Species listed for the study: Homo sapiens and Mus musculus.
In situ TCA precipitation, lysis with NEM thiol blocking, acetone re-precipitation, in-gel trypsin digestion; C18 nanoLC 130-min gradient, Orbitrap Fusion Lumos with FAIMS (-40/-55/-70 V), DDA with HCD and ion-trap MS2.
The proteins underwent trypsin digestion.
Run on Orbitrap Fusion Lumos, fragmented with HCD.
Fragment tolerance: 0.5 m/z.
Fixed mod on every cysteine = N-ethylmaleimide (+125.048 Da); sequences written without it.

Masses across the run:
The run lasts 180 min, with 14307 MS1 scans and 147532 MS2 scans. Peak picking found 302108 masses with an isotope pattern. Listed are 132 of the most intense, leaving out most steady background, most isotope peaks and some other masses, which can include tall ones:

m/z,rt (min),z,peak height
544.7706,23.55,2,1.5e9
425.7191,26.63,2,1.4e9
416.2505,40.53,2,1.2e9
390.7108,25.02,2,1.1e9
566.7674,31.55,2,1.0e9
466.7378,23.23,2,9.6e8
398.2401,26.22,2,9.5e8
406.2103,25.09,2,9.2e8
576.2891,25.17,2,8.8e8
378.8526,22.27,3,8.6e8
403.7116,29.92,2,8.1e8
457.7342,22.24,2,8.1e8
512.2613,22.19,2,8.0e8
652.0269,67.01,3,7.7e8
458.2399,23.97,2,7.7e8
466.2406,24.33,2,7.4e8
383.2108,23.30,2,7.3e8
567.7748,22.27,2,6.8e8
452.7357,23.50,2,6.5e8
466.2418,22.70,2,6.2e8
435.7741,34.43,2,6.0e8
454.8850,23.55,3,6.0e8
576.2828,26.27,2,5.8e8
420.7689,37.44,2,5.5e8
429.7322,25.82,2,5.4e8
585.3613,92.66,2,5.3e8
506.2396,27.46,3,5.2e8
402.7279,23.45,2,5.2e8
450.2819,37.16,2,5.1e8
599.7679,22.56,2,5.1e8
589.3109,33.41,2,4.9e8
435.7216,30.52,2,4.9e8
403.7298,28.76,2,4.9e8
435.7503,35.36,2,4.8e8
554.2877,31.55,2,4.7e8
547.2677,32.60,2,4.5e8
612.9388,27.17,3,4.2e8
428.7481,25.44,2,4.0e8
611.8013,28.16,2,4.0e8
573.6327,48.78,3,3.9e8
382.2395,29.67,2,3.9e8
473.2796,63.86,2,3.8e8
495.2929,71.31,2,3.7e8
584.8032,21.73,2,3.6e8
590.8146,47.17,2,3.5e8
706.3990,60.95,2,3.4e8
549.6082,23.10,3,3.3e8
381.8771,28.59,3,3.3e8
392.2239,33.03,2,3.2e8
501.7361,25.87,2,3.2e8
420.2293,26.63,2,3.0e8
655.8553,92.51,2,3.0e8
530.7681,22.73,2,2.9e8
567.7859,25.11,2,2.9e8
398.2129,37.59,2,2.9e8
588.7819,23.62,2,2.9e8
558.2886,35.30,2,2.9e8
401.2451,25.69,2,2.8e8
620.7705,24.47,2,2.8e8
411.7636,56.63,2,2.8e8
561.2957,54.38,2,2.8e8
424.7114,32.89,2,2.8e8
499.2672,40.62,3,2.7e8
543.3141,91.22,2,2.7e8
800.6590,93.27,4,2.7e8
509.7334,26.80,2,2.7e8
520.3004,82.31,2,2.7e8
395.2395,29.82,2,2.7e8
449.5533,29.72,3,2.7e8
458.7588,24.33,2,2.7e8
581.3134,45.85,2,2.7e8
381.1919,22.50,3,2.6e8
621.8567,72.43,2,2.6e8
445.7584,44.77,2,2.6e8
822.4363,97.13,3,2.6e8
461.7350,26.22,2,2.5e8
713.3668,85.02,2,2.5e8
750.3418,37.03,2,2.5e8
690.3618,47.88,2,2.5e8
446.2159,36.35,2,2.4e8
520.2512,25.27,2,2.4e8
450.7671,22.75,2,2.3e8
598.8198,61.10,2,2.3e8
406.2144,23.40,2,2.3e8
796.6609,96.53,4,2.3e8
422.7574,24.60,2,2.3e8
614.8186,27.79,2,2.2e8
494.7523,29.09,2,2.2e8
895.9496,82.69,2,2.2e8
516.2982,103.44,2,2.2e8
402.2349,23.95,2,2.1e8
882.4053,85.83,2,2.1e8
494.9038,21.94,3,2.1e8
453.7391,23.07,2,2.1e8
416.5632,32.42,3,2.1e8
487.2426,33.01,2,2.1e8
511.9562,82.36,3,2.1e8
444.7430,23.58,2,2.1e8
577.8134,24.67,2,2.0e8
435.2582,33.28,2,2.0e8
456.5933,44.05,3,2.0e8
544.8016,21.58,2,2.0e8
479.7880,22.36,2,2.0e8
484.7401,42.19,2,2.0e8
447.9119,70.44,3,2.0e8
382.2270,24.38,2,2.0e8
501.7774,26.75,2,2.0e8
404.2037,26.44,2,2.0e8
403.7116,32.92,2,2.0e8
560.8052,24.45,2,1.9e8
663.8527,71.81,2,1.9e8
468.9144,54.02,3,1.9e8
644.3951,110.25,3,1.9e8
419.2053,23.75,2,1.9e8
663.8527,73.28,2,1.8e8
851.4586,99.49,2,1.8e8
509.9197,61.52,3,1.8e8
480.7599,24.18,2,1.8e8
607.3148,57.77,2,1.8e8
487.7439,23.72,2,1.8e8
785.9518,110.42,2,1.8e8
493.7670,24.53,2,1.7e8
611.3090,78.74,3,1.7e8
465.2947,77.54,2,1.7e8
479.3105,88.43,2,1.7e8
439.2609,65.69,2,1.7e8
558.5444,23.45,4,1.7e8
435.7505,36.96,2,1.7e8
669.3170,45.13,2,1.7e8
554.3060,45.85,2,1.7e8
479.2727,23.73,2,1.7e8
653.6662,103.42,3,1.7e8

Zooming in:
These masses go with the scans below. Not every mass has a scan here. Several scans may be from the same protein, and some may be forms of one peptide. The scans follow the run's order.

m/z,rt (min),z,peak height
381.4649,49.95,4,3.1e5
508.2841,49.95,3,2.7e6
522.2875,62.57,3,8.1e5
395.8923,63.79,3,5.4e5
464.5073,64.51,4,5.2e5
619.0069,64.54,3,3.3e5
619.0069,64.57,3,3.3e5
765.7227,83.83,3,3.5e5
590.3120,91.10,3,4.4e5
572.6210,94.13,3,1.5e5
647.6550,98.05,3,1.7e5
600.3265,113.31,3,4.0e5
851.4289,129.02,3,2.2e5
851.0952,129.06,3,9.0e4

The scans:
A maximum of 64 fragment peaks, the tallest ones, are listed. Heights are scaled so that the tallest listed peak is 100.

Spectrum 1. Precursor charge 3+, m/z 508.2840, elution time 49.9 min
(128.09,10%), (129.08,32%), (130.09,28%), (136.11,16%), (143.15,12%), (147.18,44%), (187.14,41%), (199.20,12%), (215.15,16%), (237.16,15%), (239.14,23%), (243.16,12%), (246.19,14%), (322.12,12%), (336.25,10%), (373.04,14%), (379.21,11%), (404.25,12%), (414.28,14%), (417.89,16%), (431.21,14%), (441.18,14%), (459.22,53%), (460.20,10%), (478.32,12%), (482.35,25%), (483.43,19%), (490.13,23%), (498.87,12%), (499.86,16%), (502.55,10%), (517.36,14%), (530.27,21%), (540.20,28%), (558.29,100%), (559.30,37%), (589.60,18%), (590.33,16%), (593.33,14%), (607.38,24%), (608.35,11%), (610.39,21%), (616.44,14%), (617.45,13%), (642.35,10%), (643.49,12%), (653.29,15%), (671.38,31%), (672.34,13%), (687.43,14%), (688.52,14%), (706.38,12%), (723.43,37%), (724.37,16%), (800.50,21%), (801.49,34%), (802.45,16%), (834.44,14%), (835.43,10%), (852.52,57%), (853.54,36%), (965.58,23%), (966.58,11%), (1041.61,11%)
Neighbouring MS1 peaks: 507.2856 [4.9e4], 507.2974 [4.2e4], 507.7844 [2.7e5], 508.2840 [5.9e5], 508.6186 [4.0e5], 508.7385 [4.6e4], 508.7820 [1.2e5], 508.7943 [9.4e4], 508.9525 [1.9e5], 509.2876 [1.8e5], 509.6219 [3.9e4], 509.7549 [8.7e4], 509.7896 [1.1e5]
Fragment matches: 147.18 is y1, 246.19 is y2, 482.35 is y4, 610.39 is y5, 723.43 is y6, 852.52 is y7, 965.58 is y8, 239.14 is b2, 459.22 is b4, 558.29 is b5, 671.38 is b6, 336.25 is b6++, 800.50 is b7, 1041.61 is b9, 129.08 is y1-H2O, 593.33 is y5-NH3, 441.18 is b4-H2O, 431.21 is a4, 530.27 is a5, 502.55 is parent-H2O+++, 136.11 is imm. Y, 460.20 is b4 13C, 559.30 is b5 13C, 672.34 is b6 13C, 724.37 is y6 13C, 853.54 is y7 13C, 966.58 is y8 13C
Potential peptides:
1) HTGYVIELQHVVK	0.99
Protein: Glutamine--tRNA ligase (QARS1, P47897, Homo sapiens)

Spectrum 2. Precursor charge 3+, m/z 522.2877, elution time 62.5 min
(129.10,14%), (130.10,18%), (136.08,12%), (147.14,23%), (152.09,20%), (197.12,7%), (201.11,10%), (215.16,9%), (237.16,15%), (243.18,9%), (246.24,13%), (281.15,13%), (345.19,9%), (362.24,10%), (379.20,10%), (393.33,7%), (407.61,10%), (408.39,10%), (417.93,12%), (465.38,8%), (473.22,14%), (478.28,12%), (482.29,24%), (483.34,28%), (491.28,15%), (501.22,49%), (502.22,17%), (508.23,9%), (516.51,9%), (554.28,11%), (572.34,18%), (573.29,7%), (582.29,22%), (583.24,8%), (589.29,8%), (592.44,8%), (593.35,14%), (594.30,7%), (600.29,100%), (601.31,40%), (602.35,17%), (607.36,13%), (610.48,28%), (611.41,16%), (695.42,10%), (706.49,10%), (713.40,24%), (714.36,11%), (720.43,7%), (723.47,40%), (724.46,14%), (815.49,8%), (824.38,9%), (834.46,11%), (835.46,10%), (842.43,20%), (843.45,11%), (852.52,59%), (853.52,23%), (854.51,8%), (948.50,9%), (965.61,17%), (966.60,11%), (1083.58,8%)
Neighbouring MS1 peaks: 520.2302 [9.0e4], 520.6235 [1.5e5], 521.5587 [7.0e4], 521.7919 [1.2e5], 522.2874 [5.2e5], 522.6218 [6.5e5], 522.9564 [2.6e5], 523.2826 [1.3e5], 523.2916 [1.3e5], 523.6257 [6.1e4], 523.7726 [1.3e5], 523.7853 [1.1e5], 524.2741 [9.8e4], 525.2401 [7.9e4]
Fragment matches: 147.14 is y1, 246.24 is y2, 345.19 is y3, 482.29 is y4, 610.48 is y5, 723.47 is y6, 362.24 is y6++, 852.52 is y7, 965.61 is y8, 483.34 is y8++, 281.15 is b2, 501.22 is b4, 600.29 is b5, 713.40 is b6, 842.43 is b7, 478.28 is b8++, 1083.58 is b9, 129.10 is y1-H2O, 130.10 is y1-NH3, 593.35 is y5-NH3, 706.49 is y6-NH3, 417.93 is y7-H2O++, 582.29 is b5-H2O, 695.42 is b6-H2O, 824.38 is b7-H2O, 152.09 is a1, 473.22 is a4, 572.34 is a5, 516.51 is parent-H2O+++, 136.08 is imm. Y, 502.22 is b4 13C, 583.24 is b5-H2O 13C, 594.30 is y5-NH3 13C, 601.31 is b5 13C, 714.36 is b6 13C, 724.46 is y6 13C, 843.45 is b7 13C, 853.52 is y7 13C, 966.60 is y8 13C
Potential peptides:
1) [+42.0106]-HTGYVIELQHVVK	0.40
2) none of these	0.60
Protein: Glutamine--tRNA ligase (QARS1, P47897, Homo sapiens), if the peptide is right

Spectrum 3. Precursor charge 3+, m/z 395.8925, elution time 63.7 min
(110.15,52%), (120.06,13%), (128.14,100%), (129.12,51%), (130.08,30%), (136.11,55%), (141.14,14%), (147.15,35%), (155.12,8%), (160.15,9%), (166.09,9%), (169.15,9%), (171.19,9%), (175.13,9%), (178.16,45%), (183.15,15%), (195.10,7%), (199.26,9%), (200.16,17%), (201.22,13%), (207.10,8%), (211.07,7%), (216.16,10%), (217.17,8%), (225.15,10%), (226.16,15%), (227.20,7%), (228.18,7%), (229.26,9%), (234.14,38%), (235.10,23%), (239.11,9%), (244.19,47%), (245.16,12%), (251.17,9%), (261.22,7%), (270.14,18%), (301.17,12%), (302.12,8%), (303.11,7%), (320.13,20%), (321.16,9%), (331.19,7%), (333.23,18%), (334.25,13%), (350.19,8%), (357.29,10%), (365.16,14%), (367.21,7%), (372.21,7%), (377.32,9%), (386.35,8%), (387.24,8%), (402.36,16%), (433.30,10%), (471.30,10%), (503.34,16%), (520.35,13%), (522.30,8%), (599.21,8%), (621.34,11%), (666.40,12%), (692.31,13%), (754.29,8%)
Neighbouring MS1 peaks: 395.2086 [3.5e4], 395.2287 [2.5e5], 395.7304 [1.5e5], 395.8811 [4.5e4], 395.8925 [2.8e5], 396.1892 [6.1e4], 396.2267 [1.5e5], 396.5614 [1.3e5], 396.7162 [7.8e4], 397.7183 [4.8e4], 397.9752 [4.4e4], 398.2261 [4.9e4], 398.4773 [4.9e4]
Fragment matches: 147.15 is y1, 234.14 is y2, 333.23 is y3, 503.34 is y5, 666.40 is y6, 402.36 is y7++, 270.14 is b2, 520.35 is b4, 754.29 is b6, 216.16 is y2-H2O, 128.14 is a1, 110.15 is imm. H, 136.11 is imm. Y
Potential peptides:
1) [+42.0106]-LNLHYAVVSK	0.80
2) none of these	0.20
Protein: Glutamine--tRNA ligase (QARS1, P47897, Homo sapiens), if the peptide is right

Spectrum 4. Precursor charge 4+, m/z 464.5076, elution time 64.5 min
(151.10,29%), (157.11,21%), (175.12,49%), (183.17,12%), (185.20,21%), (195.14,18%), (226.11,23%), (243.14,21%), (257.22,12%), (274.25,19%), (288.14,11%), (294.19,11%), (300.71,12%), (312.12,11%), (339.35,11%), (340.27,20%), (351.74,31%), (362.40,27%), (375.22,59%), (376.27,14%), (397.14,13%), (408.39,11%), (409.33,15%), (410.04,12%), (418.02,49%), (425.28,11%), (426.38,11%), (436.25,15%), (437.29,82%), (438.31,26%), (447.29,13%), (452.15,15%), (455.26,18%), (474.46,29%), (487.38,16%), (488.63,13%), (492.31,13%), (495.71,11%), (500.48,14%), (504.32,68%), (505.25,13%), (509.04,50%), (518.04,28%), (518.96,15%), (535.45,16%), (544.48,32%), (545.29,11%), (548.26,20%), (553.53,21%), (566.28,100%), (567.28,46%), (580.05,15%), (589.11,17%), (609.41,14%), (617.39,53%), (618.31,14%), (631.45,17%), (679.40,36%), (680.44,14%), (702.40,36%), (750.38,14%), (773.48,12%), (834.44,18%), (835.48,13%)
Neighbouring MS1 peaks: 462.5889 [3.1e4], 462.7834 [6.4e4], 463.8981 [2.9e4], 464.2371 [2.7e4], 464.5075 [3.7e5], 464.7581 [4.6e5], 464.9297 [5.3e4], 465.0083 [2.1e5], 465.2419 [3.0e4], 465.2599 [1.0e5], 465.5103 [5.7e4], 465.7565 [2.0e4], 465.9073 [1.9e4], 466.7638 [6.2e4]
Fragment matches: 175.12 is y1, 274.25 is y2, 437.29 is y3, 566.28 is y4, 679.40 is y5, 750.38 is y6, 609.41 is b5, 834.44 is b7, 418.02 is b7++, 474.46 is b8++, 518.04 is b9++, 553.53 is b10++, 589.11 is b11++, 157.11 is y1-H2O, 548.26 is y4-H2O, 509.04 is b9-H2O++, 544.48 is b10-H2O++, 438.31 is y3 13C, 567.28 is y4 13C, 680.44 is y5 13C
Potential peptides:
1) KIHTEPQLSAALEYVR	0.99
Protein: Glutamine--tRNA ligase (QARS1, P47897, Homo sapiens)

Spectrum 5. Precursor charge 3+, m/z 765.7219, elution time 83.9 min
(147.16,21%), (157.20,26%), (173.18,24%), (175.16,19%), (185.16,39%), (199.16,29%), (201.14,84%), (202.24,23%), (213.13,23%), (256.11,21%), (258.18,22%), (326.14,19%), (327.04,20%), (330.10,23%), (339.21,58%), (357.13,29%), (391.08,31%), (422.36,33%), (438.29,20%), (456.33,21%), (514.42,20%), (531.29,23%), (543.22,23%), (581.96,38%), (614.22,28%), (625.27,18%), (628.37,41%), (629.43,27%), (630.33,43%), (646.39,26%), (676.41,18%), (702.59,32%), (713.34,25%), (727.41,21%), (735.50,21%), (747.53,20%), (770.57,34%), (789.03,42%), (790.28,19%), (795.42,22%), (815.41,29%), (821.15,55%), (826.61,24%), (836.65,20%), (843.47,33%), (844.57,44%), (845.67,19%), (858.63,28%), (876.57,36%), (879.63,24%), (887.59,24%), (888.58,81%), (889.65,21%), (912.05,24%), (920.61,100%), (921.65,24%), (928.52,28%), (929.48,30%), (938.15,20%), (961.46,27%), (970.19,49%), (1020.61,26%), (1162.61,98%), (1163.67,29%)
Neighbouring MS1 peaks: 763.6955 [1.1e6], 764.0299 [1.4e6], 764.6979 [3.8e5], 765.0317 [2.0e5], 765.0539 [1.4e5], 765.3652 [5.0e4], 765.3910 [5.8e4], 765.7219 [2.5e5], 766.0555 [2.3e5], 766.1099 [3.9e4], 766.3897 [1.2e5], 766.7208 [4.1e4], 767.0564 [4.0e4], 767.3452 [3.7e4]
Fragment matches: 175.16 is y1, 702.59 is y5, 815.41 is y6, 928.52 is y7, 1162.61 is y9, 581.96 is y9++, 646.39 is y10++, 770.57 is y12++, 821.15 is y13++, 920.61 is y15++, 614.22 is y15+++, 970.19 is y16++, 1020.61 is y17++, 157.20 is b2, 256.11 is b3, 357.13 is b4, 456.33 is b5, 339.21 is b4-H2O, 438.29 is b5-H2O, 888.58 is b17-H2O++, 1163.67 is y9 13C
Potential peptides:
1) VGVTVAQTTM[+15.9949]EPHLLEACVR	0.99
Protein: Glutamine--tRNA ligase (QARS1, P47897, Homo sapiens)

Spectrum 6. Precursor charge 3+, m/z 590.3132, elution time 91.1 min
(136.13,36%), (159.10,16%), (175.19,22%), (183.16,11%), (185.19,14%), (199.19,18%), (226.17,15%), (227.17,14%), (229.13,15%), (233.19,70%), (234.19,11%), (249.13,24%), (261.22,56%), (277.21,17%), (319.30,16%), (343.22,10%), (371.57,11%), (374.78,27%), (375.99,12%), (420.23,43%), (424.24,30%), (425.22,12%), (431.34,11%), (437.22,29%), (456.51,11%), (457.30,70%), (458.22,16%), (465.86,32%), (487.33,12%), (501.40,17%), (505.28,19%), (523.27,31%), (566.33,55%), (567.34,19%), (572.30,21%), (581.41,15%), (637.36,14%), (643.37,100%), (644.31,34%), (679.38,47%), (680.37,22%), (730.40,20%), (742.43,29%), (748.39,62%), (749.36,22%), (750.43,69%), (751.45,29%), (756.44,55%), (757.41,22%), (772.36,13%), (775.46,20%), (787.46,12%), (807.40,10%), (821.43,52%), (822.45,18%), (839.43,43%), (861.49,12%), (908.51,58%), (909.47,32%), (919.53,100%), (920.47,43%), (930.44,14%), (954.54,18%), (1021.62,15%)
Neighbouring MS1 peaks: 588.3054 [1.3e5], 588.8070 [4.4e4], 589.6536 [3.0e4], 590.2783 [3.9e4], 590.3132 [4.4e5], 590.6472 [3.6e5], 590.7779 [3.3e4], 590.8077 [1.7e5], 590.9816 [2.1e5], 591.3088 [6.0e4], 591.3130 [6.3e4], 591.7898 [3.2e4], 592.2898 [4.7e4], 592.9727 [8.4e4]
Against scan 4, this peptide measures about 86.08 Da lighter. Recurring here: that scan's y1, y3, y4, y5 and y6. Moved by the same mass, divided by the ion's charge: scan 4's b5 to 523.27 (b4 here), b7++ to 374.78 (b6++ here), b8++ to 431.34 (b7++ here).
Fragment matches: 175.19 is y1, 437.22 is y3, 566.33 is y4, 679.38 is y5, 750.43 is y6, 821.43 is y7, 908.51 is y8, 1021.62 is y9, 807.40 is y14++, 523.27 is b4, 374.78 is b6++, 861.49 is b7, 431.34 is b7++, 505.28 is b4-H2O, 930.44 is b8-H2O, 465.86 is b8-H2O++, 501.40 is b9-H2O++, 748.39 is b6 or b13++, 136.13 is imm. Y, 567.34 is y4 13C, 680.37 is y5 13C, 751.45 is y6 13C, 822.45 is y7 13C, 909.47 is y8 13C
Potential peptides:
1) [+42.0106]-IHTEPQLSAALEYVR	0.65
2) none of these	0.35
Protein: Glutamine--tRNA ligase (QARS1, P47897, Homo sapiens), if the peptide is right

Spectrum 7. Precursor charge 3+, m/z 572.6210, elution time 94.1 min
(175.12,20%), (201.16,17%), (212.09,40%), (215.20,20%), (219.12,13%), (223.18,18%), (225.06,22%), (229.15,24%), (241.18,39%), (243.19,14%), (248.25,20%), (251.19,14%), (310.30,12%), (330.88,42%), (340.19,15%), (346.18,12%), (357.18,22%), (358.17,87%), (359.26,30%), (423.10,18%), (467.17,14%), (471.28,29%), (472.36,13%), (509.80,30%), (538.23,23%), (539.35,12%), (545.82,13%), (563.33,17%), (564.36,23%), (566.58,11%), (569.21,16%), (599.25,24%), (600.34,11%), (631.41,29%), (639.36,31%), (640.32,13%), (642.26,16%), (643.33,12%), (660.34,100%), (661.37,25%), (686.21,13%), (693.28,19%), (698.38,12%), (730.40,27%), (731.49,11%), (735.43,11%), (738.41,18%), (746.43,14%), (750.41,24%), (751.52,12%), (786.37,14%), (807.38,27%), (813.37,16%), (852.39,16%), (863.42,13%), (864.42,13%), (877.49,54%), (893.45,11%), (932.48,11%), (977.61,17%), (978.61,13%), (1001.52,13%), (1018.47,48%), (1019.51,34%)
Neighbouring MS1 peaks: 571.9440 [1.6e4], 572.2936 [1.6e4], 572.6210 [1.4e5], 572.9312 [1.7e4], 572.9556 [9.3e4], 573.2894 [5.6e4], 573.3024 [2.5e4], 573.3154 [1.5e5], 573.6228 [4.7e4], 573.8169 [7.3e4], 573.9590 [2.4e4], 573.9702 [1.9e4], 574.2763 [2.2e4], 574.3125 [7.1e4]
Fragment matches: 248.25 is y2, 563.33 is y5, 660.34 is y6, 330.88 is y6++, 807.38 is y7, 1018.47 is y9, 509.80 is y9++, 243.19 is b2, 358.17 is b3, 471.28 is b4, 599.25 is b5, 698.38 is b6, 1001.52 is y9-NH3, 340.19 is b3-H2O, 215.20 is a2, 359.26 is b3 13C, 600.34 is b5 13C, 661.37 is y6 13C, 1019.51 is y9 13C
Potential peptides:
1) [+42.0106]-SLDIQVPNFPADETK	0.90
Protein: Glutamine--tRNA ligase (QARS1, P47897, Homo sapiens)

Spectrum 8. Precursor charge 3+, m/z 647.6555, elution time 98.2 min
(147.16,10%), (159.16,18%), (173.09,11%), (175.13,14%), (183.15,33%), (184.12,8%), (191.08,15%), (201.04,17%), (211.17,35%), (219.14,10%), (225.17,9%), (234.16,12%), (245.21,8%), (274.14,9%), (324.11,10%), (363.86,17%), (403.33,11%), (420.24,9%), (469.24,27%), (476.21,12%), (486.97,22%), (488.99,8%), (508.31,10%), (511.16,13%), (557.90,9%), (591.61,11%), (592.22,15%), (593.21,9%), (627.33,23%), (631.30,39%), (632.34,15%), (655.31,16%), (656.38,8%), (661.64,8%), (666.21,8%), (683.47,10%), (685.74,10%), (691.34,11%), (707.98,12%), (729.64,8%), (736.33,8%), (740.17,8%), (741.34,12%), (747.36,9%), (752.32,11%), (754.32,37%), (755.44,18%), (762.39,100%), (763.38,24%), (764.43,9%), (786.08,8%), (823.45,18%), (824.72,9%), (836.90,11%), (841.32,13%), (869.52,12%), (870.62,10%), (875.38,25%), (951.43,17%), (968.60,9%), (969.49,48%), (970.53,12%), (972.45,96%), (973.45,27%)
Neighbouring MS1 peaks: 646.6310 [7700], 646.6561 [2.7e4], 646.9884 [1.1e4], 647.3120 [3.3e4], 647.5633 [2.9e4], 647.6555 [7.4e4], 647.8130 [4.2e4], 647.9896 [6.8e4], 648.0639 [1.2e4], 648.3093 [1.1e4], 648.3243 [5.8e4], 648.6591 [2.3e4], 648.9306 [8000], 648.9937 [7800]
Fragment matches: 175.13 is y1, 274.14 is y2, 403.33 is y3, 631.30 is y4, 762.39 is y5, 875.38 is y6, 972.45 is y7, 486.97 is y7++, 219.14 is b2, 469.24 is b4, 655.31 is b5, 754.32 is b6, 969.49 is b8, 823.45 is b7-H2O, 951.43 is b8-H2O, 191.08 is a2, 627.33 is a5, 159.16 is imm. W, 632.34 is y4 13C, 656.38 is b5 13C, 755.44 is b6 13C, 763.38 is y5 13C, 970.53 is b8 13C, 973.45 is y7 13C
Potential peptides:
1) AFIHWVSQPLMCEVR	0.99
Protein: Glutamine--tRNA ligase (QARS1, P47897, Homo sapiens)

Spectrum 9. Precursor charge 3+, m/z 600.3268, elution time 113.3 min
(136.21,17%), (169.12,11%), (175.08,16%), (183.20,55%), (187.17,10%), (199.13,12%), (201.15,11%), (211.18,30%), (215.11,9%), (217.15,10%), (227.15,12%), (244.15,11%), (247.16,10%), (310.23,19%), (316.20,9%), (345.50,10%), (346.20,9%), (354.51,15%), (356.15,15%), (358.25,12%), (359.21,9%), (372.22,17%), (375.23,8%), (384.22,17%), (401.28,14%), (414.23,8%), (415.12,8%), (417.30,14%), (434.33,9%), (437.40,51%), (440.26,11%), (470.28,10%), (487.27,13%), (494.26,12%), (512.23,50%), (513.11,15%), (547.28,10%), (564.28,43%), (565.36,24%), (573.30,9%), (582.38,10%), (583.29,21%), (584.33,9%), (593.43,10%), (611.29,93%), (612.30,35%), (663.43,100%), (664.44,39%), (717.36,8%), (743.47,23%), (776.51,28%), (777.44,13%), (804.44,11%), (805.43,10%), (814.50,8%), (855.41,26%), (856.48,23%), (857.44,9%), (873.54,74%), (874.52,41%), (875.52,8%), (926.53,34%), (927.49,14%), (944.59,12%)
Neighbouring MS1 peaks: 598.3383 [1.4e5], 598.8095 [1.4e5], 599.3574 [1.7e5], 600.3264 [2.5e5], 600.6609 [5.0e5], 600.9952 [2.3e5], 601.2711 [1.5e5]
Fragment matches: 175.08 is y1, 417.30 is y3, 564.28 is y4, 663.43 is y5, 776.51 is y6, 873.54 is y7, 437.40 is y7++, 944.59 is y8, 247.16 is b2, 384.22 is b3, 611.29 is b5, 855.41 is b7, 926.53 is b8, 547.28 is y4-NH3, 494.26 is b4-H2O, 356.15 is a3, 583.29 is a5, 512.23 is b4 or b9++, 612.30 is b5 13C, 664.44 is y5 13C, 777.44 is y6 13C, 874.52 is y7 13C, 927.49 is b8 13C
Potential peptides:
1) [+42.0106]-GFHQVPFAPIVFIER	0.85
2) none of these	0.15
Protein: Glutamine--tRNA ligase (QARS1, P47897, Homo sapiens)

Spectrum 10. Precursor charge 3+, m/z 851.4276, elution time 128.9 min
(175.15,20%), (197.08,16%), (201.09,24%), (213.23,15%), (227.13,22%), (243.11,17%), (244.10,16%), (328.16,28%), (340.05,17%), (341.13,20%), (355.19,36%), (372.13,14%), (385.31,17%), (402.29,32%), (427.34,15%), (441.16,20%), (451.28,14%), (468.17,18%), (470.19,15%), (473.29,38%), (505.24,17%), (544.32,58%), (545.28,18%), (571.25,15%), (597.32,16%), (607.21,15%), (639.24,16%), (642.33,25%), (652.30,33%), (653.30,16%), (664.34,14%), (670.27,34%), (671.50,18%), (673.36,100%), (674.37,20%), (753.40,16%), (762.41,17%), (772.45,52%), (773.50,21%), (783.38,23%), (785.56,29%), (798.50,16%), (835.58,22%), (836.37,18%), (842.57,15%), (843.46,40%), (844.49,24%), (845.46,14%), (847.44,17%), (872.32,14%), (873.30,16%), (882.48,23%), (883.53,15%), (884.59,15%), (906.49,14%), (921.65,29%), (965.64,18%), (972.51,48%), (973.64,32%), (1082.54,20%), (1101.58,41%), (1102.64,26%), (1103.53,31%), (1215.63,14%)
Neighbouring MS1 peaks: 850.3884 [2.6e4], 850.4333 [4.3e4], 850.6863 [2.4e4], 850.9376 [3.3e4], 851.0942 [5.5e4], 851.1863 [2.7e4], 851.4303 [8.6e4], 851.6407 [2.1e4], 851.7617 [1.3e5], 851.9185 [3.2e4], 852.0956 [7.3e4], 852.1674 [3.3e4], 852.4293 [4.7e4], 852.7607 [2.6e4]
Fragment matches: 175.15 is y1, 402.29 is y3, 473.29 is y4, 544.32 is y5, 673.36 is y6, 772.45 is y7, 843.46 is y8, 972.51 is y9, 1101.58 is y10, 835.58 is y15++, 571.25 is b5, 670.27 is b6, 783.38 is b7, 882.48 is b8, 340.05 is b2-H2O, 652.30 is b6-H2O, 642.33 is a6, 545.28 is y5 13C, 653.30 is b6-H2O 13C, 674.37 is y6 13C, 773.50 is y7 13C, 844.49 is y8 13C, 883.53 is b8 13C, 973.64 is y9 13C, 1102.64 is y10 13C
Potential peptides:
1) ECGVGVIVTPEQIEEAVEAAINR picked at isotope +1	0.95
Protein: Glutamine--tRNA ligase (QARS1, P47897, Homo sapiens)

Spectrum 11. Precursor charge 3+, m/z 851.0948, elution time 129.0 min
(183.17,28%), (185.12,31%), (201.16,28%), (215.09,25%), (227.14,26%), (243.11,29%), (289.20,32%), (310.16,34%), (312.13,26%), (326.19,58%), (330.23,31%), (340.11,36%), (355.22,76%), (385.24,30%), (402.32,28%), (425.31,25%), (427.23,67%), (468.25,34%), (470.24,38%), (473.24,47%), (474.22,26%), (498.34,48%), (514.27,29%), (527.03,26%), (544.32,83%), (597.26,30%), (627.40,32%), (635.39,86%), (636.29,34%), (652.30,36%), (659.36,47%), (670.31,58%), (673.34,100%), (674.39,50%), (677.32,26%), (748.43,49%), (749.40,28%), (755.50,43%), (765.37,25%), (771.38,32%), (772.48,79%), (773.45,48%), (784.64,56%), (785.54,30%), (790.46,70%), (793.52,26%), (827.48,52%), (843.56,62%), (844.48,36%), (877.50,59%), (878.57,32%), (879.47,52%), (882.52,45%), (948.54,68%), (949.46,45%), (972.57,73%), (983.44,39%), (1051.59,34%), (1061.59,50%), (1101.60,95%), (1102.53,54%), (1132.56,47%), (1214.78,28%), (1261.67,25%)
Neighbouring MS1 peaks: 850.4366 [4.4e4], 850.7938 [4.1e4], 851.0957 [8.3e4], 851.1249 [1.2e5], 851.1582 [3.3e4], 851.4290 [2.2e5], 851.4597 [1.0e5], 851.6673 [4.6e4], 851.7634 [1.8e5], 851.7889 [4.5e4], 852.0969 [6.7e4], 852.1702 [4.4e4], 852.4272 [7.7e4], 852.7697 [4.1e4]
Fragment matches: 289.20 is y2, 402.32 is y3, 473.24 is y4, 544.32 is y5, 673.34 is y6, 772.48 is y7, 843.56 is y8, 972.57 is y9, 1101.60 is y10, 1214.78 is y11, 514.27 is b4, 670.31 is b6, 882.52 is b8, 983.44 is b9, 790.46 is b14++, 340.11 is b2-H2O, 652.30 is b6-H2O, 765.37 is b7-H2O, 330.23 is a2, 674.39 is y6 13C, 773.45 is y7 13C, 844.48 is y8 13C, 1102.53 is y10 13C
Potential peptides:
1) ECGVGVIVTPEQIEEAVEAAINR	0.99
Protein: Glutamine--tRNA ligase (QARS1, P47897, Homo sapiens)

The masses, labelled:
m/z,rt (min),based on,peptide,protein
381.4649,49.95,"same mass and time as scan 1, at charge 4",HTGYVIELQHVVK,QARS1
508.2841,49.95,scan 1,HTGYVIELQHVVK,QARS1
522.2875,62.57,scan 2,[+42.0106]-HTGYVIELQHVVK (only a guess),"QARS1, if the peptide is right"
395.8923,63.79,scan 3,[+42.0106]-LNLHYAVVSK (uncertain),"QARS1, if the peptide is right"
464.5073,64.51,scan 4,KIHTEPQLSAALEYVR,QARS1
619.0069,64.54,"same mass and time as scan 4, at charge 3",KIHTEPQLSAALEYVR,QARS1
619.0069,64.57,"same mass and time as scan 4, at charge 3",KIHTEPQLSAALEYVR,QARS1
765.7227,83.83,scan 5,VGVTVAQTTM[+15.9949]EPHLLEACVR,QARS1
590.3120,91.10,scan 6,[+42.0106]-IHTEPQLSAALEYVR (uncertain),"QARS1, if the peptide is right"
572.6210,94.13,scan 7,[+42.0106]-SLDIQVPNFPADETK,QARS1
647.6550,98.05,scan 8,AFIHWVSQPLMCEVR,QARS1
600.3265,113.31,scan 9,[+42.0106]-GFHQVPFAPIVFIER,QARS1
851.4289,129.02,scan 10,ECGVGVIVTPEQIEEAVEAAINR picked at isotope +1,QARS1
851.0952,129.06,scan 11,ECGVGVIVTPEQIEEAVEAAINR,QARS1

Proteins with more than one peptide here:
- Scans 1, 4, 5, 7, 8, 9, 10 and 11: 7 peptides of Glutamine--tRNA ligase (QARS1, P47897, Homo sapiens). These scans cover residues 80-95, 110-132, 539-558, 587-616, 640-652 and 676-690 of its 775 residues. Scans 2, 3 and 6 may belong here too.